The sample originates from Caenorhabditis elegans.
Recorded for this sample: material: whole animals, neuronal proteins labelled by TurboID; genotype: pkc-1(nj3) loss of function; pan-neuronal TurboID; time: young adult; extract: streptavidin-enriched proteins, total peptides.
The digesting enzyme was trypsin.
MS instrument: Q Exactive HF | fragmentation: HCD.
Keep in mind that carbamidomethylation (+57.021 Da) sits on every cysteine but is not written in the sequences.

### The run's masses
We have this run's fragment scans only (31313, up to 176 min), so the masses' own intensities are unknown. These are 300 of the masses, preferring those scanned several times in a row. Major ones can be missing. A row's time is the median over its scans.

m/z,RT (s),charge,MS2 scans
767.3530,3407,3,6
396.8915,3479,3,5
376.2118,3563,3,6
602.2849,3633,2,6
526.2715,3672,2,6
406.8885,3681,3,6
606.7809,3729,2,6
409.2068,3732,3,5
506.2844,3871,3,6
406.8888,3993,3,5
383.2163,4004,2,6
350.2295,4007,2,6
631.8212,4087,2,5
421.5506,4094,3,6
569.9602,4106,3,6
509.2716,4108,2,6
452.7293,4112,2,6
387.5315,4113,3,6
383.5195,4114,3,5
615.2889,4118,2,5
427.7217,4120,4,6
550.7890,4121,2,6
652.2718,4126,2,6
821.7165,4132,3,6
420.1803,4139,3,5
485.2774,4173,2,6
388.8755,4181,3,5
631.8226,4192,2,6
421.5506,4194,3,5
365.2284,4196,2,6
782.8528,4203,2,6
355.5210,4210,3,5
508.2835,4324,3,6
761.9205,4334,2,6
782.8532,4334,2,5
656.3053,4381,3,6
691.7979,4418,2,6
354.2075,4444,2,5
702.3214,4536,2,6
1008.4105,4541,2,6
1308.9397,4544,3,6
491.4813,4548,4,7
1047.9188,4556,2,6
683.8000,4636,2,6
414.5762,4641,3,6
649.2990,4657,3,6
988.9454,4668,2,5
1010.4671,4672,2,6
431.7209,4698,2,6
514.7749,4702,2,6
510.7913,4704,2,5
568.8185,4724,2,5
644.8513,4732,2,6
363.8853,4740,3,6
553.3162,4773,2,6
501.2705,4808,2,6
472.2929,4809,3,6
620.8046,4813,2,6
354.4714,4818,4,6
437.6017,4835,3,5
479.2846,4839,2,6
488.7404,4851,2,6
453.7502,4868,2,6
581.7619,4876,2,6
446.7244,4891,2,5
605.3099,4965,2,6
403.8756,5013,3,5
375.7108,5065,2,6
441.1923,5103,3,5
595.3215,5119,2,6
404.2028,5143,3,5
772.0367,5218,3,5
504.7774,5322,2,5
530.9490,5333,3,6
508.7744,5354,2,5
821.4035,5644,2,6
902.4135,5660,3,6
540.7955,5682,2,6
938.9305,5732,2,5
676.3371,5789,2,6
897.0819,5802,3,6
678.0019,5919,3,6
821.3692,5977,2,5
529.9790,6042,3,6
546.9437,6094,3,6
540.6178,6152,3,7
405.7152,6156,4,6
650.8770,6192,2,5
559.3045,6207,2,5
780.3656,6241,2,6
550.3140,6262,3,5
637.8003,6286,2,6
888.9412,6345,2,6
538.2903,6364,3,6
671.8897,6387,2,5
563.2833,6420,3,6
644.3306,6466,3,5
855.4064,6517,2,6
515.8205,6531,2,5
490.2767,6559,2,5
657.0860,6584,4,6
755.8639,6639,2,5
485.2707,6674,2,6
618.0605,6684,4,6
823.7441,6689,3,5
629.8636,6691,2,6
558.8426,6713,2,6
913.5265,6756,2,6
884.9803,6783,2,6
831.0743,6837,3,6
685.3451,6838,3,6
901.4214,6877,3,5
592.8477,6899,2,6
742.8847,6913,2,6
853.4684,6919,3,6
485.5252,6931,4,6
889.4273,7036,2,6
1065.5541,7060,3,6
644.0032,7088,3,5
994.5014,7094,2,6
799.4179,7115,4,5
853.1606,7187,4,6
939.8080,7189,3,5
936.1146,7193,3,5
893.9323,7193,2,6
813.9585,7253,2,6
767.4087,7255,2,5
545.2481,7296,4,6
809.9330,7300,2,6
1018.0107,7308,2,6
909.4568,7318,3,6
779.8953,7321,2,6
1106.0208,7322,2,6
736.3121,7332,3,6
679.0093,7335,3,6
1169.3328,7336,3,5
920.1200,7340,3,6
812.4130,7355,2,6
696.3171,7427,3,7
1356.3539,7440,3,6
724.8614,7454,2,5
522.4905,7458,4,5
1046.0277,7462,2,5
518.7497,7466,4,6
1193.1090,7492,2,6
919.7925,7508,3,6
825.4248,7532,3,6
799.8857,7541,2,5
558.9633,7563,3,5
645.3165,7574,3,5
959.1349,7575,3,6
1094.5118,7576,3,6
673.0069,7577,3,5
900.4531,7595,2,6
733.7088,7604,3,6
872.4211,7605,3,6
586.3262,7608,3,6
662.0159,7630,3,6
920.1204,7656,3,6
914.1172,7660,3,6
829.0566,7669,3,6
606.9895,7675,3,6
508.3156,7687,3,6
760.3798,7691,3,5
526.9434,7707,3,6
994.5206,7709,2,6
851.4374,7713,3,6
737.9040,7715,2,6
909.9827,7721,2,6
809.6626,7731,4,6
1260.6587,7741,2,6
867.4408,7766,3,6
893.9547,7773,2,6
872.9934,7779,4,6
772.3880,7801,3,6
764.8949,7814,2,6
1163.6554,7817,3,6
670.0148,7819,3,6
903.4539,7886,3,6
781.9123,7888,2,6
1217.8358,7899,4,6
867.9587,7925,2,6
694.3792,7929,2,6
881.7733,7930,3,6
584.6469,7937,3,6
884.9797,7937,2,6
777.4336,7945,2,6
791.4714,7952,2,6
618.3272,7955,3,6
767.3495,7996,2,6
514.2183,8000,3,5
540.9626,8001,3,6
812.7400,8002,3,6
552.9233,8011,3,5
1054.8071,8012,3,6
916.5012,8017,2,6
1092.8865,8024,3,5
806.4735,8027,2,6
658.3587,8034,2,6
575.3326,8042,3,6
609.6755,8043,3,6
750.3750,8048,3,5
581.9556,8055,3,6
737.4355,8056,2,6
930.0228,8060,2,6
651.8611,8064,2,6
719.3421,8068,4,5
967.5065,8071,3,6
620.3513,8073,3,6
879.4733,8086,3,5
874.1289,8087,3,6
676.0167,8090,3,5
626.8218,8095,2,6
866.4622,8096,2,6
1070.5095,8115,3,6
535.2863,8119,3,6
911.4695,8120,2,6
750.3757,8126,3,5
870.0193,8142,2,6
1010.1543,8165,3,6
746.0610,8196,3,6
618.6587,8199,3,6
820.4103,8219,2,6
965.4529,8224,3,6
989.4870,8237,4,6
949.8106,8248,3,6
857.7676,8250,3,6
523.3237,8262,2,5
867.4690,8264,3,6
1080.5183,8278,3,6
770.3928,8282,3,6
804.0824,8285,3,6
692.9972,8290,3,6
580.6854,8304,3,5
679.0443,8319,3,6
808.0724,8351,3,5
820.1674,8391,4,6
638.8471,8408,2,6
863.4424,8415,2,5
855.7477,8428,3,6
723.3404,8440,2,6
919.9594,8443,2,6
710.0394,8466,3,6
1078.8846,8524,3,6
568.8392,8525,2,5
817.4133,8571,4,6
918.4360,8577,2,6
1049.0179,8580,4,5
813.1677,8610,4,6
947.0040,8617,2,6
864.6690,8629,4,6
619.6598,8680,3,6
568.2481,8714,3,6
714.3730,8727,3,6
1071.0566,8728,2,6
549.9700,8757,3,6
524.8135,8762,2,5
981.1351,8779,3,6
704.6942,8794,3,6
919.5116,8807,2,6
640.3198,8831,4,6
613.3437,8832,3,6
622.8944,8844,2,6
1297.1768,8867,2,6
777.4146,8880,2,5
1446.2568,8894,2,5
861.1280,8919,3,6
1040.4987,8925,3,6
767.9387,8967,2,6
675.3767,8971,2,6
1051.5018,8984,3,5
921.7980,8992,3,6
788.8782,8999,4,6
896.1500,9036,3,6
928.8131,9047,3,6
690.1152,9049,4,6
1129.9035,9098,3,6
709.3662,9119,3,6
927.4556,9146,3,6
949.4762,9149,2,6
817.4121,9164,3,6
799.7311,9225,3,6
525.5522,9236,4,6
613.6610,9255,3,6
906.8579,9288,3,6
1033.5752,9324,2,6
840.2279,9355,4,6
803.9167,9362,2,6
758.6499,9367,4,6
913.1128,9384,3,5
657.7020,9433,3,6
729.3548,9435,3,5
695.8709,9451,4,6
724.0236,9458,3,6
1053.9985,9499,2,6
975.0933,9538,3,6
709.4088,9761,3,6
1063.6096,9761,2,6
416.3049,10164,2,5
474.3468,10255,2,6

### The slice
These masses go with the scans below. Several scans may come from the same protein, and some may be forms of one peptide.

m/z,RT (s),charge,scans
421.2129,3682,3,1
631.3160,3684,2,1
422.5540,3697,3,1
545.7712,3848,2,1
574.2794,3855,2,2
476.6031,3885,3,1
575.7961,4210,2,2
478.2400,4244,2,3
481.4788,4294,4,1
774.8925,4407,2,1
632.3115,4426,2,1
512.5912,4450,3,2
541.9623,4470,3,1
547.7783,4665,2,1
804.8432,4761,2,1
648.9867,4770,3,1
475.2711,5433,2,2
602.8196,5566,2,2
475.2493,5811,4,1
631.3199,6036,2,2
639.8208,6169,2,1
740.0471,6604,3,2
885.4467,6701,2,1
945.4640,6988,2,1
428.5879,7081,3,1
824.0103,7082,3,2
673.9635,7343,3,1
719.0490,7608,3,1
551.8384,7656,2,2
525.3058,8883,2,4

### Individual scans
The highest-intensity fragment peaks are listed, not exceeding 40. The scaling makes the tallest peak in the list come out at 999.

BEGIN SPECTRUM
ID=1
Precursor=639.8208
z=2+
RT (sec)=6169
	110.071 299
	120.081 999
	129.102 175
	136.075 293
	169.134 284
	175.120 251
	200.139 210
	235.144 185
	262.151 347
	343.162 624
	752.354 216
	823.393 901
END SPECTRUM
Interpretation: IDNIALFDDSR
Confidence: very strong, 99%
Peak assignments: 120.081 = F immonium; 175.120 = y(1); 262.151 = y(2); 343.162 = b(3); 752.354 = y(6); 823.393 = y(7)

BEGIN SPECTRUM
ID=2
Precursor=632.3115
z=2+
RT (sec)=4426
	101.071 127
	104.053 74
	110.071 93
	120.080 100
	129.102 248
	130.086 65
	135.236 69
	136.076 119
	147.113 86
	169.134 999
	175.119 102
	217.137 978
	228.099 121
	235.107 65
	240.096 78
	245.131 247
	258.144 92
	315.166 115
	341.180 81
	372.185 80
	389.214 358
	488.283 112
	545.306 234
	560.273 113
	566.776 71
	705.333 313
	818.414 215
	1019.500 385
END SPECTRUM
Interpretation: LMSNLCGVNQK
Confidence: very strong, 99%
Peak assignments: 101.071 = Q immonium; 104.053 = M immonium; 129.102 = y(1)-H2O; 130.086 = y(1)-NH3; 147.113 = y(1); 217.137 = a(2); 245.131 = b(2); 258.144 = y(2)-NH3; 315.166 = int(SNL); 372.185 = y(3)-NH3; 389.214 = y(3); 488.283 = y(4); 545.306 = y(5); 705.333 = y(6); 818.414 = y(7); 1019.500 = y(9)

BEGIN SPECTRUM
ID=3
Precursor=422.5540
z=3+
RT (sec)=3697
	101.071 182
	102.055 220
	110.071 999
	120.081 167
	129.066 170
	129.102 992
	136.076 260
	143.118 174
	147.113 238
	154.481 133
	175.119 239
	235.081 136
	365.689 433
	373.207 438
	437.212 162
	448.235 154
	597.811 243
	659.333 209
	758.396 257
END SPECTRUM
Interpretation: AGELHVTGQPEK
Confidence: very strong, 99%
Peak assignments: 101.071 = a(2); 102.055 = E immonium; 110.071 = H immonium; 129.066 = b(2); 129.102 = y(1)-H2O; 147.113 = y(1); 373.207 = y(3); 437.212 = int(GELH); 448.235 = y(8)++; 597.811 = y(11)++; 659.333 = y(6); 758.396 = y(7)

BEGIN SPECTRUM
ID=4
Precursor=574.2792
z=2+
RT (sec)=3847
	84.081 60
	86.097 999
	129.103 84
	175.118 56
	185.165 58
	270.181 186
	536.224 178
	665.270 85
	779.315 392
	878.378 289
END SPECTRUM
Interpretation: VGIVNESNCR
Confidence: very strong, 99%
Peak assignments: 86.097 = L/I immonium; 129.103 = a(2); 175.118 = y(1); 270.181 = b(3); 536.224 = y(4); 665.270 = y(5); 779.315 = y(6); 878.378 = y(7)

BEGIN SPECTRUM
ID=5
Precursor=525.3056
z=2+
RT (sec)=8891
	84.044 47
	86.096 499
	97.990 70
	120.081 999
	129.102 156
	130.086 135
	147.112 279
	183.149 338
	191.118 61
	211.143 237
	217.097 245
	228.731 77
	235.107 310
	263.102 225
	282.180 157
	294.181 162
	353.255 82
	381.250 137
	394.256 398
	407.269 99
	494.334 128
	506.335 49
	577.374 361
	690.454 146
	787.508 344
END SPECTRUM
Interpretation: FDPLAVLFK
Confidence: very strong, 99%
Peak assignments: 86.096 = L/I immonium; 120.081 = F immonium; 129.102 = y(1)-H2O; 130.086 = y(1)-NH3; 147.112 = y(1); 183.149 = int(PL-CO); 211.143 = int(PL); 235.107 = a(2); 263.102 = b(2); 282.180 = int(PLA); 294.181 = y(2); 381.250 = int(PLAV); 394.256 = y(7)++; 407.269 = y(3); 494.334 = int(PLAVL); 506.335 = y(4); 577.374 = y(5); 690.454 = y(6); 787.508 = y(7)

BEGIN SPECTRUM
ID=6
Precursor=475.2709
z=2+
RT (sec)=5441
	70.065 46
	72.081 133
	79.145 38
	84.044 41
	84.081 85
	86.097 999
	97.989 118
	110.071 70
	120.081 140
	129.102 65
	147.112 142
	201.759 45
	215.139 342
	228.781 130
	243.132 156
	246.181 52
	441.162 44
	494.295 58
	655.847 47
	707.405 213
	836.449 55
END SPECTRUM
Interpretation: LENVFTVK
Confidence: very strong, 99%
Peak assignments: 72.081 = V immonium; 84.044 = E-H2O immonium; 84.081 = K-NH3 immonium; 86.097 = L/I immonium; 120.081 = F immonium; 129.102 = y(1)-H2O; 147.112 = y(1); 215.139 = a(2); 243.132 = b(2); 246.181 = y(2); 494.295 = y(4); 707.405 = y(6); 836.449 = y(7)

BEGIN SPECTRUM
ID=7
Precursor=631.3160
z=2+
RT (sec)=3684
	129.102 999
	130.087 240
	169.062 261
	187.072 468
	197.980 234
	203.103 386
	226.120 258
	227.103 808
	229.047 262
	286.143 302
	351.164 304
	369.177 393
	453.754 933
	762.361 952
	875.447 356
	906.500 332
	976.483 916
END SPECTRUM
Interpretation: EGVTIDDGEKAK
Confidence: strong, 90%
Peak assignments: 129.102 = y(1)-H2O; 130.087 = y(1)-NH3; 169.062 = b(2)-H2O; 187.072 = b(2); 286.143 = b(3); 369.177 = b(4)-H2O; 762.361 = y(7); 875.447 = y(8); 976.483 = y(9)

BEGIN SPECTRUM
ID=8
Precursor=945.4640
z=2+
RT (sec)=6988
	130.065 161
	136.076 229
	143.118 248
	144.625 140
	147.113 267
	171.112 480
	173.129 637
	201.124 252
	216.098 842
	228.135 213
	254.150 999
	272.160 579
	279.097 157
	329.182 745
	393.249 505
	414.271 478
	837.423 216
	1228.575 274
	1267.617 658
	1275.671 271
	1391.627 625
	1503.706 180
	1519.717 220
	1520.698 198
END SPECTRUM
Interpretation: AVTVQYFDETDEVFVK
Confidence: very strong, 99%
Peak assignments: 136.076 = Y immonium; 143.118 = a(2); 147.113 = y(1); 171.112 = b(2); 173.129 = int(VT-CO); 201.124 = int(VT); 228.135 = int(VQ); 254.150 = b(3)-H2O; 272.160 = b(3); 329.182 = int(TVQ); 393.249 = y(3); 837.423 = y(7); 1228.575 = y(10); 1391.627 = y(11); 1519.717 = y(12)

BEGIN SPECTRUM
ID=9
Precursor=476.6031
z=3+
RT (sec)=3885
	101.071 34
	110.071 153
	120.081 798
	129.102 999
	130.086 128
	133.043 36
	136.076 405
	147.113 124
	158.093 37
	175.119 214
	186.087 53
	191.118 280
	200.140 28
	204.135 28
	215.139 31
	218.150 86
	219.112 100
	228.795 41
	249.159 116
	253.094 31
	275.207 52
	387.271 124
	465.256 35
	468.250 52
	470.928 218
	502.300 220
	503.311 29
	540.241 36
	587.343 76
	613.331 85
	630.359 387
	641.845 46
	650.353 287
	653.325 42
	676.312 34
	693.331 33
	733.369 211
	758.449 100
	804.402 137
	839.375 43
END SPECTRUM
Interpretation: KGQENLKQDLVR
Confidence: very strong, 99%
Peak assignments: 101.071 = Q immonium; 158.093 = y(1)-NH3; 175.119 = y(1); 387.271 = y(3); 470.928 = precursor-NH3+++; 502.300 = y(4); 540.241 = b(5)-NH3; 613.331 = y(5)-NH3; 630.359 = y(5); 641.845 = y(11)-NH3++; 650.353 = y(11)++; 653.325 = b(6)-NH3; 758.449 = y(6)

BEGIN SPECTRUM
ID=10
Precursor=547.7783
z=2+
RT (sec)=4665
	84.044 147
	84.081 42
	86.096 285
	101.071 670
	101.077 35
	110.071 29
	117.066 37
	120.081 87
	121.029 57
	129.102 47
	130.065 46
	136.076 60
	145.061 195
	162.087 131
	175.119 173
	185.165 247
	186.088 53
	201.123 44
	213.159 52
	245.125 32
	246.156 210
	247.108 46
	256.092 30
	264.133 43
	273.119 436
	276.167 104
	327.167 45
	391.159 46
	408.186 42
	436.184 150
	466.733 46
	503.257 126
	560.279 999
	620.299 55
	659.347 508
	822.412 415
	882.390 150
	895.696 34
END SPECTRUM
Interpretation: LVFDTQDTR
Confidence: strong, 95%
Peak assignments: 84.044 = Q-NH3 immonium; 86.096 = L/I immonium; 101.071 = Q immonium; 120.081 = F immonium; 175.119 = y(1); 185.165 = a(2); 213.159 = b(2); 276.167 = y(2); 620.299 = y(5); 882.390 = y(7)

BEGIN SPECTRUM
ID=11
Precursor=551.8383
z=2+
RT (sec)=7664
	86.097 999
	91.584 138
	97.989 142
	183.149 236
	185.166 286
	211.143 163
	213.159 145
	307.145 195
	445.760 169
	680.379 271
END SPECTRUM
Interpretation: IVPLFILCK
Confidence: strong, 90%
Peak assignments: 86.097 = L/I immonium; 183.149 = int(PL-CO); 185.166 = a(2); 211.143 = int(PL); 213.159 = b(2); 307.145 = y(2); 445.760 = y(7)++; 680.379 = y(5)

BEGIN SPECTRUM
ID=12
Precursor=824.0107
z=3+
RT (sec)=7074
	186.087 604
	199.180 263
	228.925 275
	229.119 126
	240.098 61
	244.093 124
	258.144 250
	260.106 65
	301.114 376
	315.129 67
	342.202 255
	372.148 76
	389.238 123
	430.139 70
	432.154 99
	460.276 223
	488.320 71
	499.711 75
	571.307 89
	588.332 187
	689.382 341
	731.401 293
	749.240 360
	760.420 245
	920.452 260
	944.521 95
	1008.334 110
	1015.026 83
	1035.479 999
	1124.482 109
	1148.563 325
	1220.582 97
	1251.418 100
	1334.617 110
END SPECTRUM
Interpretation: NADMSDDMQQDAIDCATQALEK
Confidence: very strong, 99%
Peak assignments: 186.087 = b(2); 229.119 = int(ID); 244.093 = int(QD); 258.144 = y(2)-H2O; 260.106 = int(MQ); 301.114 = b(3); 315.129 = int(QDA); 372.148 = int(QQD); 389.238 = y(3); 432.154 = b(4); 460.276 = y(4); 571.307 = y(5)-NH3; 588.332 = y(5); 689.382 = y(6); 749.240 = b(7); 760.420 = y(7); 920.452 = y(8); 1008.334 = b(9); 1035.479 = y(9); 1148.563 = y(10); 1251.418 = b(11); 1334.617 = y(12)

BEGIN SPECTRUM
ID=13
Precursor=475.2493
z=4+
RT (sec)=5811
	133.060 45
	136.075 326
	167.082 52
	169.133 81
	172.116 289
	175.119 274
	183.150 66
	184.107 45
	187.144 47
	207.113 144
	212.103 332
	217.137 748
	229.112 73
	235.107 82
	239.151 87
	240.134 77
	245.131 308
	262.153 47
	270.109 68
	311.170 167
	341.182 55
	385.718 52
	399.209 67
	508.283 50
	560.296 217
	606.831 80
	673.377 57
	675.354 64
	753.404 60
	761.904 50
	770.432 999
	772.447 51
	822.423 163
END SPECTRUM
Interpretation: MLMPNVADQKPITFHR
Confidence: strong, 90%
Peak assignments: 175.119 = y(1); 184.107 = int(PN-CO); 212.103 = int(PN); 217.137 = a(2); 245.131 = b(2); 311.170 = int(PNV); 385.718 = y(6)++; 508.283 = y(13)+++; 560.296 = y(4); 606.831 = y(10)++; 673.377 = y(5); 753.404 = y(6)-NH3; 761.904 = y(13)++; 770.432 = y(6)

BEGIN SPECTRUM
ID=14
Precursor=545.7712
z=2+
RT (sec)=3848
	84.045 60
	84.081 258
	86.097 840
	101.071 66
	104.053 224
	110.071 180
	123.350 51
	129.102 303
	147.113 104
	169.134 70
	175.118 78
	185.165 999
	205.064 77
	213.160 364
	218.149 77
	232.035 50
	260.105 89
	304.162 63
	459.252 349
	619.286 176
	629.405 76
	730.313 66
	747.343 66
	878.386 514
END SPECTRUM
Interpretation: VIMQCPGSAK
Confidence: very strong, 99%
Peak assignments: 84.045 = Q-NH3 immonium; 84.081 = K-NH3 immonium; 86.097 = L/I immonium; 101.071 = Q immonium; 104.053 = M immonium; 129.102 = y(1)-H2O; 147.113 = y(1); 185.165 = a(2); 213.160 = b(2); 218.149 = y(2); 260.105 = int(MQ); 459.252 = y(5); 619.286 = y(6); 730.313 = y(7)-NH3; 747.343 = y(7); 878.386 = y(8)

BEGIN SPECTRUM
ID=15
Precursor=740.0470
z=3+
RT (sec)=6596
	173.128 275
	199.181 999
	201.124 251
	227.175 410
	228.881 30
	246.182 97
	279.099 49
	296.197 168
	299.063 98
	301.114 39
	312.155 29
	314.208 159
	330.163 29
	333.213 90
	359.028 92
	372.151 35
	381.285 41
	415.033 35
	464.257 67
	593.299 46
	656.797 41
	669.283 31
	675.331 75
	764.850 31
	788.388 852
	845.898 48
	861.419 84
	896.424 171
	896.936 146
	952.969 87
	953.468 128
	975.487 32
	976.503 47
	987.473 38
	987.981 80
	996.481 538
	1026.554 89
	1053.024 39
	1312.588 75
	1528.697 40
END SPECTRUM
Interpretation: LLSLTDPEQLRETEEMSVK
Confidence: very strong, 99%
Peak assignments: 173.128 = int(LS-CO); 199.181 = a(2); 201.124 = int(LS); 227.175 = b(2); 246.182 = y(2); 296.197 = b(3)-H2O; 314.208 = b(3); 333.213 = y(3); 464.257 = y(4); 593.299 = y(5); 675.331 = y(11)++; 788.388 = y(13)++; 845.898 = y(14)++; 896.424 = y(15)++; 952.969 = y(16)++; 953.468 = y(16)++ isotope; 987.473 = y(17)-H2O++; 987.981 = y(17)-NH3++; 996.481 = y(17)++; 1053.024 = y(18)++

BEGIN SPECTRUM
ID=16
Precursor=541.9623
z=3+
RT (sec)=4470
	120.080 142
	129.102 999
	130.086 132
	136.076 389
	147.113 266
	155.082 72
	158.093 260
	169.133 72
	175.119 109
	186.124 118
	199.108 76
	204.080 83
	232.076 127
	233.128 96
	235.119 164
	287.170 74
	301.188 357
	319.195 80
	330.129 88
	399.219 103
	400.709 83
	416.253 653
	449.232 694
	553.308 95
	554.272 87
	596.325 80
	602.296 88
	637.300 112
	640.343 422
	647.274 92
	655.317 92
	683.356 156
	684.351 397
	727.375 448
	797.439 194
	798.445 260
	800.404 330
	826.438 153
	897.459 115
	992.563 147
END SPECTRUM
Interpretation: unidentified
Seems to contain ions of: RPISADSVIMHPTAK (3+, m/z 541.63): 147.113 = y(1); 319.195 = y(3); 416.253 = y(4); 553.308 = y(5); 640.343 = b(6); 684.351 = y(6); 727.375 = b(7); 797.439 = y(7); 826.438 = b(8)

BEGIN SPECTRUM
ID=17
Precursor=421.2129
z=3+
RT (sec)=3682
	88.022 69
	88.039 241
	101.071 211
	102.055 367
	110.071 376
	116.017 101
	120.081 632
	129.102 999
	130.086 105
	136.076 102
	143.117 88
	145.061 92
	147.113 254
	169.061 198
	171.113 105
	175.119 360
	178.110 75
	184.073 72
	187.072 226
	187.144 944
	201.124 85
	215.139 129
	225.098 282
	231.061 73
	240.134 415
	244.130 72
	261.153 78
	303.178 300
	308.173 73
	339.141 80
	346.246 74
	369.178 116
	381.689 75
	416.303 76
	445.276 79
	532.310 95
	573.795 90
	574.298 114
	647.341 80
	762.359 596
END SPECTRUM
Interpretation: EGVTIDDGEKAK
Confidence: very strong, 99%
Peak assignments: 88.039 = D immonium; 102.055 = a(1); 129.102 = y(1)-H2O; 130.086 = y(1)-NH3; 147.113 = y(1); 169.061 = b(2)-H2O; 187.072 = b(2); 201.124 = y(2)-NH3; 346.246 = y(3); 369.178 = b(4)-H2O; 381.689 = y(7)++; 532.310 = y(5); 647.341 = y(6); 762.359 = y(7)

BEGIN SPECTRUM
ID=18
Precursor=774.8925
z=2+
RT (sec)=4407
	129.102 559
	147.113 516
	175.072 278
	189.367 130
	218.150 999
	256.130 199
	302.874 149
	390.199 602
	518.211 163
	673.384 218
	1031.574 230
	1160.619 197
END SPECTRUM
Interpretation: SSVDETEKLAVGDAK
Confidence: very strong, 99%
Peak assignments: 129.102 = y(1)-H2O; 147.113 = y(1); 175.072 = b(2); 218.150 = y(2); 256.130 = b(3)-H2O; 390.199 = y(4); 518.211 = b(5); 673.384 = y(7); 1031.574 = y(10); 1160.619 = y(11)

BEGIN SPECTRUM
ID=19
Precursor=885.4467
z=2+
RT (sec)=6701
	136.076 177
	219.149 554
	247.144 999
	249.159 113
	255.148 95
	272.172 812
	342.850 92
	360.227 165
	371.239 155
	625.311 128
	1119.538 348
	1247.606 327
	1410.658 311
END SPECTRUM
Interpretation: FVLYQDENGGLYVPR
Confidence: strong, 90%
Peak assignments: 136.076 = Y immonium; 219.149 = a(2); 247.144 = b(2); 255.148 = y(2)-NH3; 272.172 = y(2); 360.227 = b(3); 371.239 = y(3); 1119.538 = y(10); 1247.606 = y(11); 1410.658 = y(12)

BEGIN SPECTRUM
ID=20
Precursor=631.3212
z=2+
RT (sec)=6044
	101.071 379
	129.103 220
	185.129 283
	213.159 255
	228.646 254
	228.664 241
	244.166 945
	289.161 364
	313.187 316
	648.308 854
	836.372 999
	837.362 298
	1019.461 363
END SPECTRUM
Interpretation: LAQIGMPFDNR
Confidence: very strong, 99%
Peak assignments: 101.071 = Q immonium; 185.129 = b(2); 289.161 = y(2); 313.187 = b(3); 648.308 = y(5); 836.372 = y(7)

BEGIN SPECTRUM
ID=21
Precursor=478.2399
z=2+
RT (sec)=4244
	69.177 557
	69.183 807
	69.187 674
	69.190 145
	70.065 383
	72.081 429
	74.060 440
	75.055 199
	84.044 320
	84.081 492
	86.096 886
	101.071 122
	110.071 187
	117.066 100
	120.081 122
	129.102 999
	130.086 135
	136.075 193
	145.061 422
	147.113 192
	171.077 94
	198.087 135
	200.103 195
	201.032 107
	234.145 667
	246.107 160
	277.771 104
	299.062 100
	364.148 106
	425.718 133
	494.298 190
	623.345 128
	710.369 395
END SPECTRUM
Interpretation: SGTSEFLSK
Confidence: very strong, 99%
Peak assignments: 74.060 = T immonium; 84.044 = E-H2O immonium; 84.081 = K-NH3 immonium; 86.096 = L/I immonium; 117.066 = a(2); 120.081 = F immonium; 129.102 = y(1)-H2O; 130.086 = y(1)-NH3; 145.061 = b(2); 147.113 = y(1); 234.145 = y(2); 246.107 = b(3); 364.148 = int(SEF); 425.718 = y(8)-H2O++; 494.298 = y(4); 623.345 = y(5); 710.369 = y(6)

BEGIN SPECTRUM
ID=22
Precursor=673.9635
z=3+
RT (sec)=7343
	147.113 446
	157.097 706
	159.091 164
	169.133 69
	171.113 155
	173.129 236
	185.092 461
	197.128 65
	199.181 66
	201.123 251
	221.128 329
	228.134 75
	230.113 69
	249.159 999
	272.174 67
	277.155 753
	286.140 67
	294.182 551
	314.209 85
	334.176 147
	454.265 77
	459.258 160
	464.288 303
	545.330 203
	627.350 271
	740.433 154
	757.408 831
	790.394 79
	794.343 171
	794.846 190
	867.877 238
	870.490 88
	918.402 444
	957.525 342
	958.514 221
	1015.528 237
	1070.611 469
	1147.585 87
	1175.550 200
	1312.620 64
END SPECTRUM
Interpretation: SPTFCDHCGSMLYGLFK
Confidence: very strong, 99%
Peak assignments: 147.113 = y(1); 157.097 = a(2); 171.113 = int(GL); 185.092 = b(2); 277.155 = y(2)-NH3; 286.140 = b(3); 294.182 = y(2); 334.176 = int(LYG); 464.288 = y(4); 627.350 = y(5); 740.433 = y(6); 794.343 = y(13)++; 794.846 = y(13)++ isotope; 867.877 = y(14)++; 918.402 = y(15)++; 958.514 = y(8); 1015.528 = y(9); 1175.550 = y(10); 1312.620 = y(11)

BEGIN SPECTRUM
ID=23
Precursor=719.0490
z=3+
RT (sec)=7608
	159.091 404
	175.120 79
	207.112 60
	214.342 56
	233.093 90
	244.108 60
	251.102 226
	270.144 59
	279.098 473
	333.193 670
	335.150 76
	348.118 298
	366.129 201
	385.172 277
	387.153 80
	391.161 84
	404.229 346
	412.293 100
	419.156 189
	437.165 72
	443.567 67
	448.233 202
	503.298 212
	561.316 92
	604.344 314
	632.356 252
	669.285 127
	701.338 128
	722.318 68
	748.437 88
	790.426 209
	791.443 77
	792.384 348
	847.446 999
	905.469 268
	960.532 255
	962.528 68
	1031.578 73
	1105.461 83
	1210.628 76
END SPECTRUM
Interpretation: LGKLPIVNDNGELCALLCR
Confidence: strong, 90%
Peak assignments: 175.120 = y(1); 335.150 = y(2); 412.293 = b(4); 448.233 = y(3); 561.316 = y(4); 632.356 = y(5); 792.384 = y(6); 905.469 = y(7)
Likely co-fragmented peptide: YDSAPATDGSGTALGWTVAWK (3+, m/z 718.68): 279.098 = b(2); 333.193 = y(2); 366.129 = b(3); 404.229 = y(3); 437.165 = b(4); 503.298 = y(4); 604.344 = y(5); 790.426 = y(6); 847.446 = y(7); 960.532 = y(8)

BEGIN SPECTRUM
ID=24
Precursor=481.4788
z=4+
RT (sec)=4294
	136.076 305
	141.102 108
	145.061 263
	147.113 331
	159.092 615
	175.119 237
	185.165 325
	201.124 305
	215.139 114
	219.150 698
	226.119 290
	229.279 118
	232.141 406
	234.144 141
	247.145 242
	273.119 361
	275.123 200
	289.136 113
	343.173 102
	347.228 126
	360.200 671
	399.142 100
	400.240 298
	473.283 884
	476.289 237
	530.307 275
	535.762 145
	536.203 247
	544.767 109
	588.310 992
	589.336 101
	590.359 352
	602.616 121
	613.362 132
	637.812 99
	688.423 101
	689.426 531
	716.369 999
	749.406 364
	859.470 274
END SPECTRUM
Interpretation: TCHHLWEENKDLQGR
Confidence: very strong, 99%
Peak assignments: 159.092 = W immonium; 175.119 = y(1); 232.141 = y(2); 343.173 = y(3)-NH3; 360.200 = y(3); 399.142 = b(3); 473.283 = y(4); 535.762 = y(9)-H2O++; 536.203 = b(4); 544.767 = y(9)++; 588.310 = y(5); 637.812 = y(10)++

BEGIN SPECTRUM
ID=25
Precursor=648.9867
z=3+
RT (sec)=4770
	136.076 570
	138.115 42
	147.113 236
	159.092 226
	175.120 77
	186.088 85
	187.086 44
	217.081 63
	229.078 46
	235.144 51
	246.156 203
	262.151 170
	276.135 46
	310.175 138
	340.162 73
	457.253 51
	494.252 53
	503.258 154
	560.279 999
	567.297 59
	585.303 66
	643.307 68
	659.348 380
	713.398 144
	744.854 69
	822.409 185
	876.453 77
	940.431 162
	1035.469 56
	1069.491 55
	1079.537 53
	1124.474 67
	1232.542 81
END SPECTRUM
Interpretation: KPNQVEEDEYKQFYK
Confidence: strong, 90%
Peak assignments: 136.076 = Y immonium; 147.113 = y(1); 310.175 = y(2); 340.162 = int(PNQ); 457.253 = y(3); 494.252 = y(7)-H2O++; 503.258 = y(7)++; 567.297 = y(4)-H2O; 585.303 = y(4); 643.307 = precursor-NH3+++; 713.398 = y(5); 744.854 = b(12)++; 876.453 = y(6); 940.431 = b(8); 1069.491 = b(9); 1232.542 = b(10)

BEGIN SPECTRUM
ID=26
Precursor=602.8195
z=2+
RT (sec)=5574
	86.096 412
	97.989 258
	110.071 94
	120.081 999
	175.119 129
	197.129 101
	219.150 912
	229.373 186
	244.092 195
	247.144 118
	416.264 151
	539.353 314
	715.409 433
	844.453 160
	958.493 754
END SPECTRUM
Interpretation: FVNELGELQR
Confidence: very strong, 99%
Peak assignments: 86.096 = L/I immonium; 120.081 = F immonium; 175.119 = y(1); 219.150 = a(2); 244.092 = int(NE); 247.144 = b(2); 416.264 = y(3); 715.409 = y(6); 844.453 = y(7); 958.493 = y(8)

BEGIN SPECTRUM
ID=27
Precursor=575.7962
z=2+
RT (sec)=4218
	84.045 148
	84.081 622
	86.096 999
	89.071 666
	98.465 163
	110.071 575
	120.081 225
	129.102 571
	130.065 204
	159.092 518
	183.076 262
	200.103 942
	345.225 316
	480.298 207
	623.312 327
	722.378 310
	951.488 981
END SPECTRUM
Interpretation: AQGTAVYDVAR
Confidence: strong, 90%
Peak assignments: 84.045 = Q-NH3 immonium; 183.076 = b(2)-NH3; 200.103 = b(2); 345.225 = y(3); 623.312 = y(5); 722.378 = y(6); 951.488 = y(9)

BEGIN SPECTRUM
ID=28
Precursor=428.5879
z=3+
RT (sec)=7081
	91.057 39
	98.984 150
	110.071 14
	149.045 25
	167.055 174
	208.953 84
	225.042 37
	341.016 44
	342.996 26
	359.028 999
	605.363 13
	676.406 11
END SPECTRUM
Interpretation: IPFHLAPFTIK
Confidence: weak, 60%
Next best: none of these (weak, 40%)
Peak assignments: 110.071 = H immonium; 605.363 = y(5); 676.406 = y(6)

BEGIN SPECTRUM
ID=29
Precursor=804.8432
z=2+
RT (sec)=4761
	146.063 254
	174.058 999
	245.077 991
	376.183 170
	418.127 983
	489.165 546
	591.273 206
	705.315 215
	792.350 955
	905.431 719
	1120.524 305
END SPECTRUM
Interpretation: [Acetyl]-MEDASQLSNSQNDK
Confidence: very strong, 99%
Peak assignments: 146.063 = a(1); 174.058 = b(1); 245.077 = int(ED); 376.183 = y(3); 418.127 = b(3); 489.165 = b(4); 591.273 = y(5); 705.315 = y(6); 792.350 = y(7); 905.431 = y(8); 1120.524 = y(10)

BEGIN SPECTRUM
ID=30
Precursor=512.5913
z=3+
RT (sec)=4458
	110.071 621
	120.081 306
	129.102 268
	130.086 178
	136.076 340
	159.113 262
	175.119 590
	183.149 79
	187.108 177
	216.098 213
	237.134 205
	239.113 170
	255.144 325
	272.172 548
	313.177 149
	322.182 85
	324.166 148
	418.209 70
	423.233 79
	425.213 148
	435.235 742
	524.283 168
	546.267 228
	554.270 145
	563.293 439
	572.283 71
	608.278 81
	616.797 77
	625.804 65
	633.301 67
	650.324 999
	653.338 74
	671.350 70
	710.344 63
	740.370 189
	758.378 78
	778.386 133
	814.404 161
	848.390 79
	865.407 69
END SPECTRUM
Interpretation: VSVHTFSQSQYPR
Confidence: very strong, 99%
Peak assignments: 110.071 = H immonium; 120.081 = F immonium; 136.076 = Y immonium; 159.113 = a(2); 175.119 = y(1); 187.108 = b(2); 216.098 = int(SQ); 237.134 = int(VH); 239.113 = int(HT); 255.144 = y(2)-NH3; 272.172 = y(2); 324.166 = int(SVH); 418.209 = y(3)-NH3; 423.233 = b(4); 425.213 = int(SVHT); 435.235 = y(3); 524.283 = b(5); 546.267 = y(4)-NH3; 563.293 = y(4); 616.797 = y(10)-H2O++; 625.804 = y(10)++; 633.301 = y(5)-NH3; 650.324 = y(5); 653.338 = b(6)-H2O; 671.350 = b(6); 740.370 = b(7)-H2O; 758.378 = b(7); 778.386 = y(6); 848.390 = y(7)-NH3; 865.407 = y(7)

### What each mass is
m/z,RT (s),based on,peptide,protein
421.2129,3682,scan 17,EGVTIDDGEKAK,enpl-1
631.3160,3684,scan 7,EGVTIDDGEKAK,enpl-1
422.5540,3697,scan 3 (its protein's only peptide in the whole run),AGELHVTGQPEK,sftb-1 (rests on one peptide)
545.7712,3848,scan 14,VIMQCPGSAK,tpa-1
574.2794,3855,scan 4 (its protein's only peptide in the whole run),VGIVNESNCR,eif-1 (rests on one peptide)
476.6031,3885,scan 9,KGQENLKQDLVR,cash-1
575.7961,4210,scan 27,AQGTAVYDVAR,T22D1.3
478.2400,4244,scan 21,SGTSEFLSK,enpl-1
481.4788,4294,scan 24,TCHHLWEENKDLQGR,sta-1
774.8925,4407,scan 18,SSVDETEKLAVGDAK,nol-58
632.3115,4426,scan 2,LMSNLCGVNQK,tpa-1
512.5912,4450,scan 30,VSVHTFSQSQYPR,rml-1
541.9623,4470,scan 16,unassigned,-
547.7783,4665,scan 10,LVFDTQDTR,dhc-1
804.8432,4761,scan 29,[Acetyl]-MEDASQLSNSQNDK,cash-1
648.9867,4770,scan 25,KPNQVEEDEYKQFYK,enpl-1
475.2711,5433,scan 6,LENVFTVK,sta-1
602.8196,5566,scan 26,FVNELGELQR,sta-1
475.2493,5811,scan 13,MLMPNVADQKPITFHR,sta-1
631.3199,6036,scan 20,LAQIGMPFDNR,sta-1
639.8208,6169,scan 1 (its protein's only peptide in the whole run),IDNIALFDDSR,zfh-2 (rests on one peptide)
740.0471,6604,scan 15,LLSLTDPEQLRETEEMSVK,enpl-1
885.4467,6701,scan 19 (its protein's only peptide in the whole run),FVLYQDENGGLYVPR,nrsn-1 (rests on one peptide)
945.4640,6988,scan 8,AVTVQYFDETDEVFVK,akap-1
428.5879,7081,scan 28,IPFHLAPFTIK (uncertain),"sta-1, if the peptide is right"
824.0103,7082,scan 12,NADMSDDMQQDAIDCATQALEK,dlc-1
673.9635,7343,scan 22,SPTFCDHCGSMLYGLFK,tpa-1
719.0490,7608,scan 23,LGKLPIVNDNGELCALLCR,T22D1.3
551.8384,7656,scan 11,IVPLFILCK,dhc-1
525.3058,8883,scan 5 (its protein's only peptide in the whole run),FDPLAVLFK,phy-2 (rests on one peptide)

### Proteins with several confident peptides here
- Scans 2, 14 and 22: 3 peptides of Protein kinase C-like 1 (tpa-1, P34722). These scans cover residues 211-220, 247-263 and 282-292 of its 704 residues.
- Scans 6, 13, 20, 24 and 26: 5 peptides of Signal transducer and activator of transcription 1 (sta-1, Q9NAD6). These scans cover residues 19-43, 57-64, 120-130 and 425-440 of its 706 residues. Scan 28 may belong here too.
- Scans 7, 15, 17, 21 and 25: 4 peptides of Endoplasmin homolog (enpl-1, Q22235). These scans cover residues 105-123, 157-165, 325-339 and 571-582 of its 760 residues.
- Scans 9 and 29: 2 peptides of Striatin N-terminal domain-containing protein (cash-1, G5EE12). These scans cover residues 1-14 and 66-77 of its 678 residues.
- Scans 10 and 11: 2 peptides of Dynein heavy chain, cytoplasmic (dhc-1, Q19020). These scans cover residues 1058-1066 and 2019-2027 of its 4568 residues.
- Scans 23 and 27: 2 peptides of Inosine-5'-monophosphate dehydrogenase (T22D1.3, Q9GZH3). These scans cover residues 224-242 and 360-370 of its 534 residues.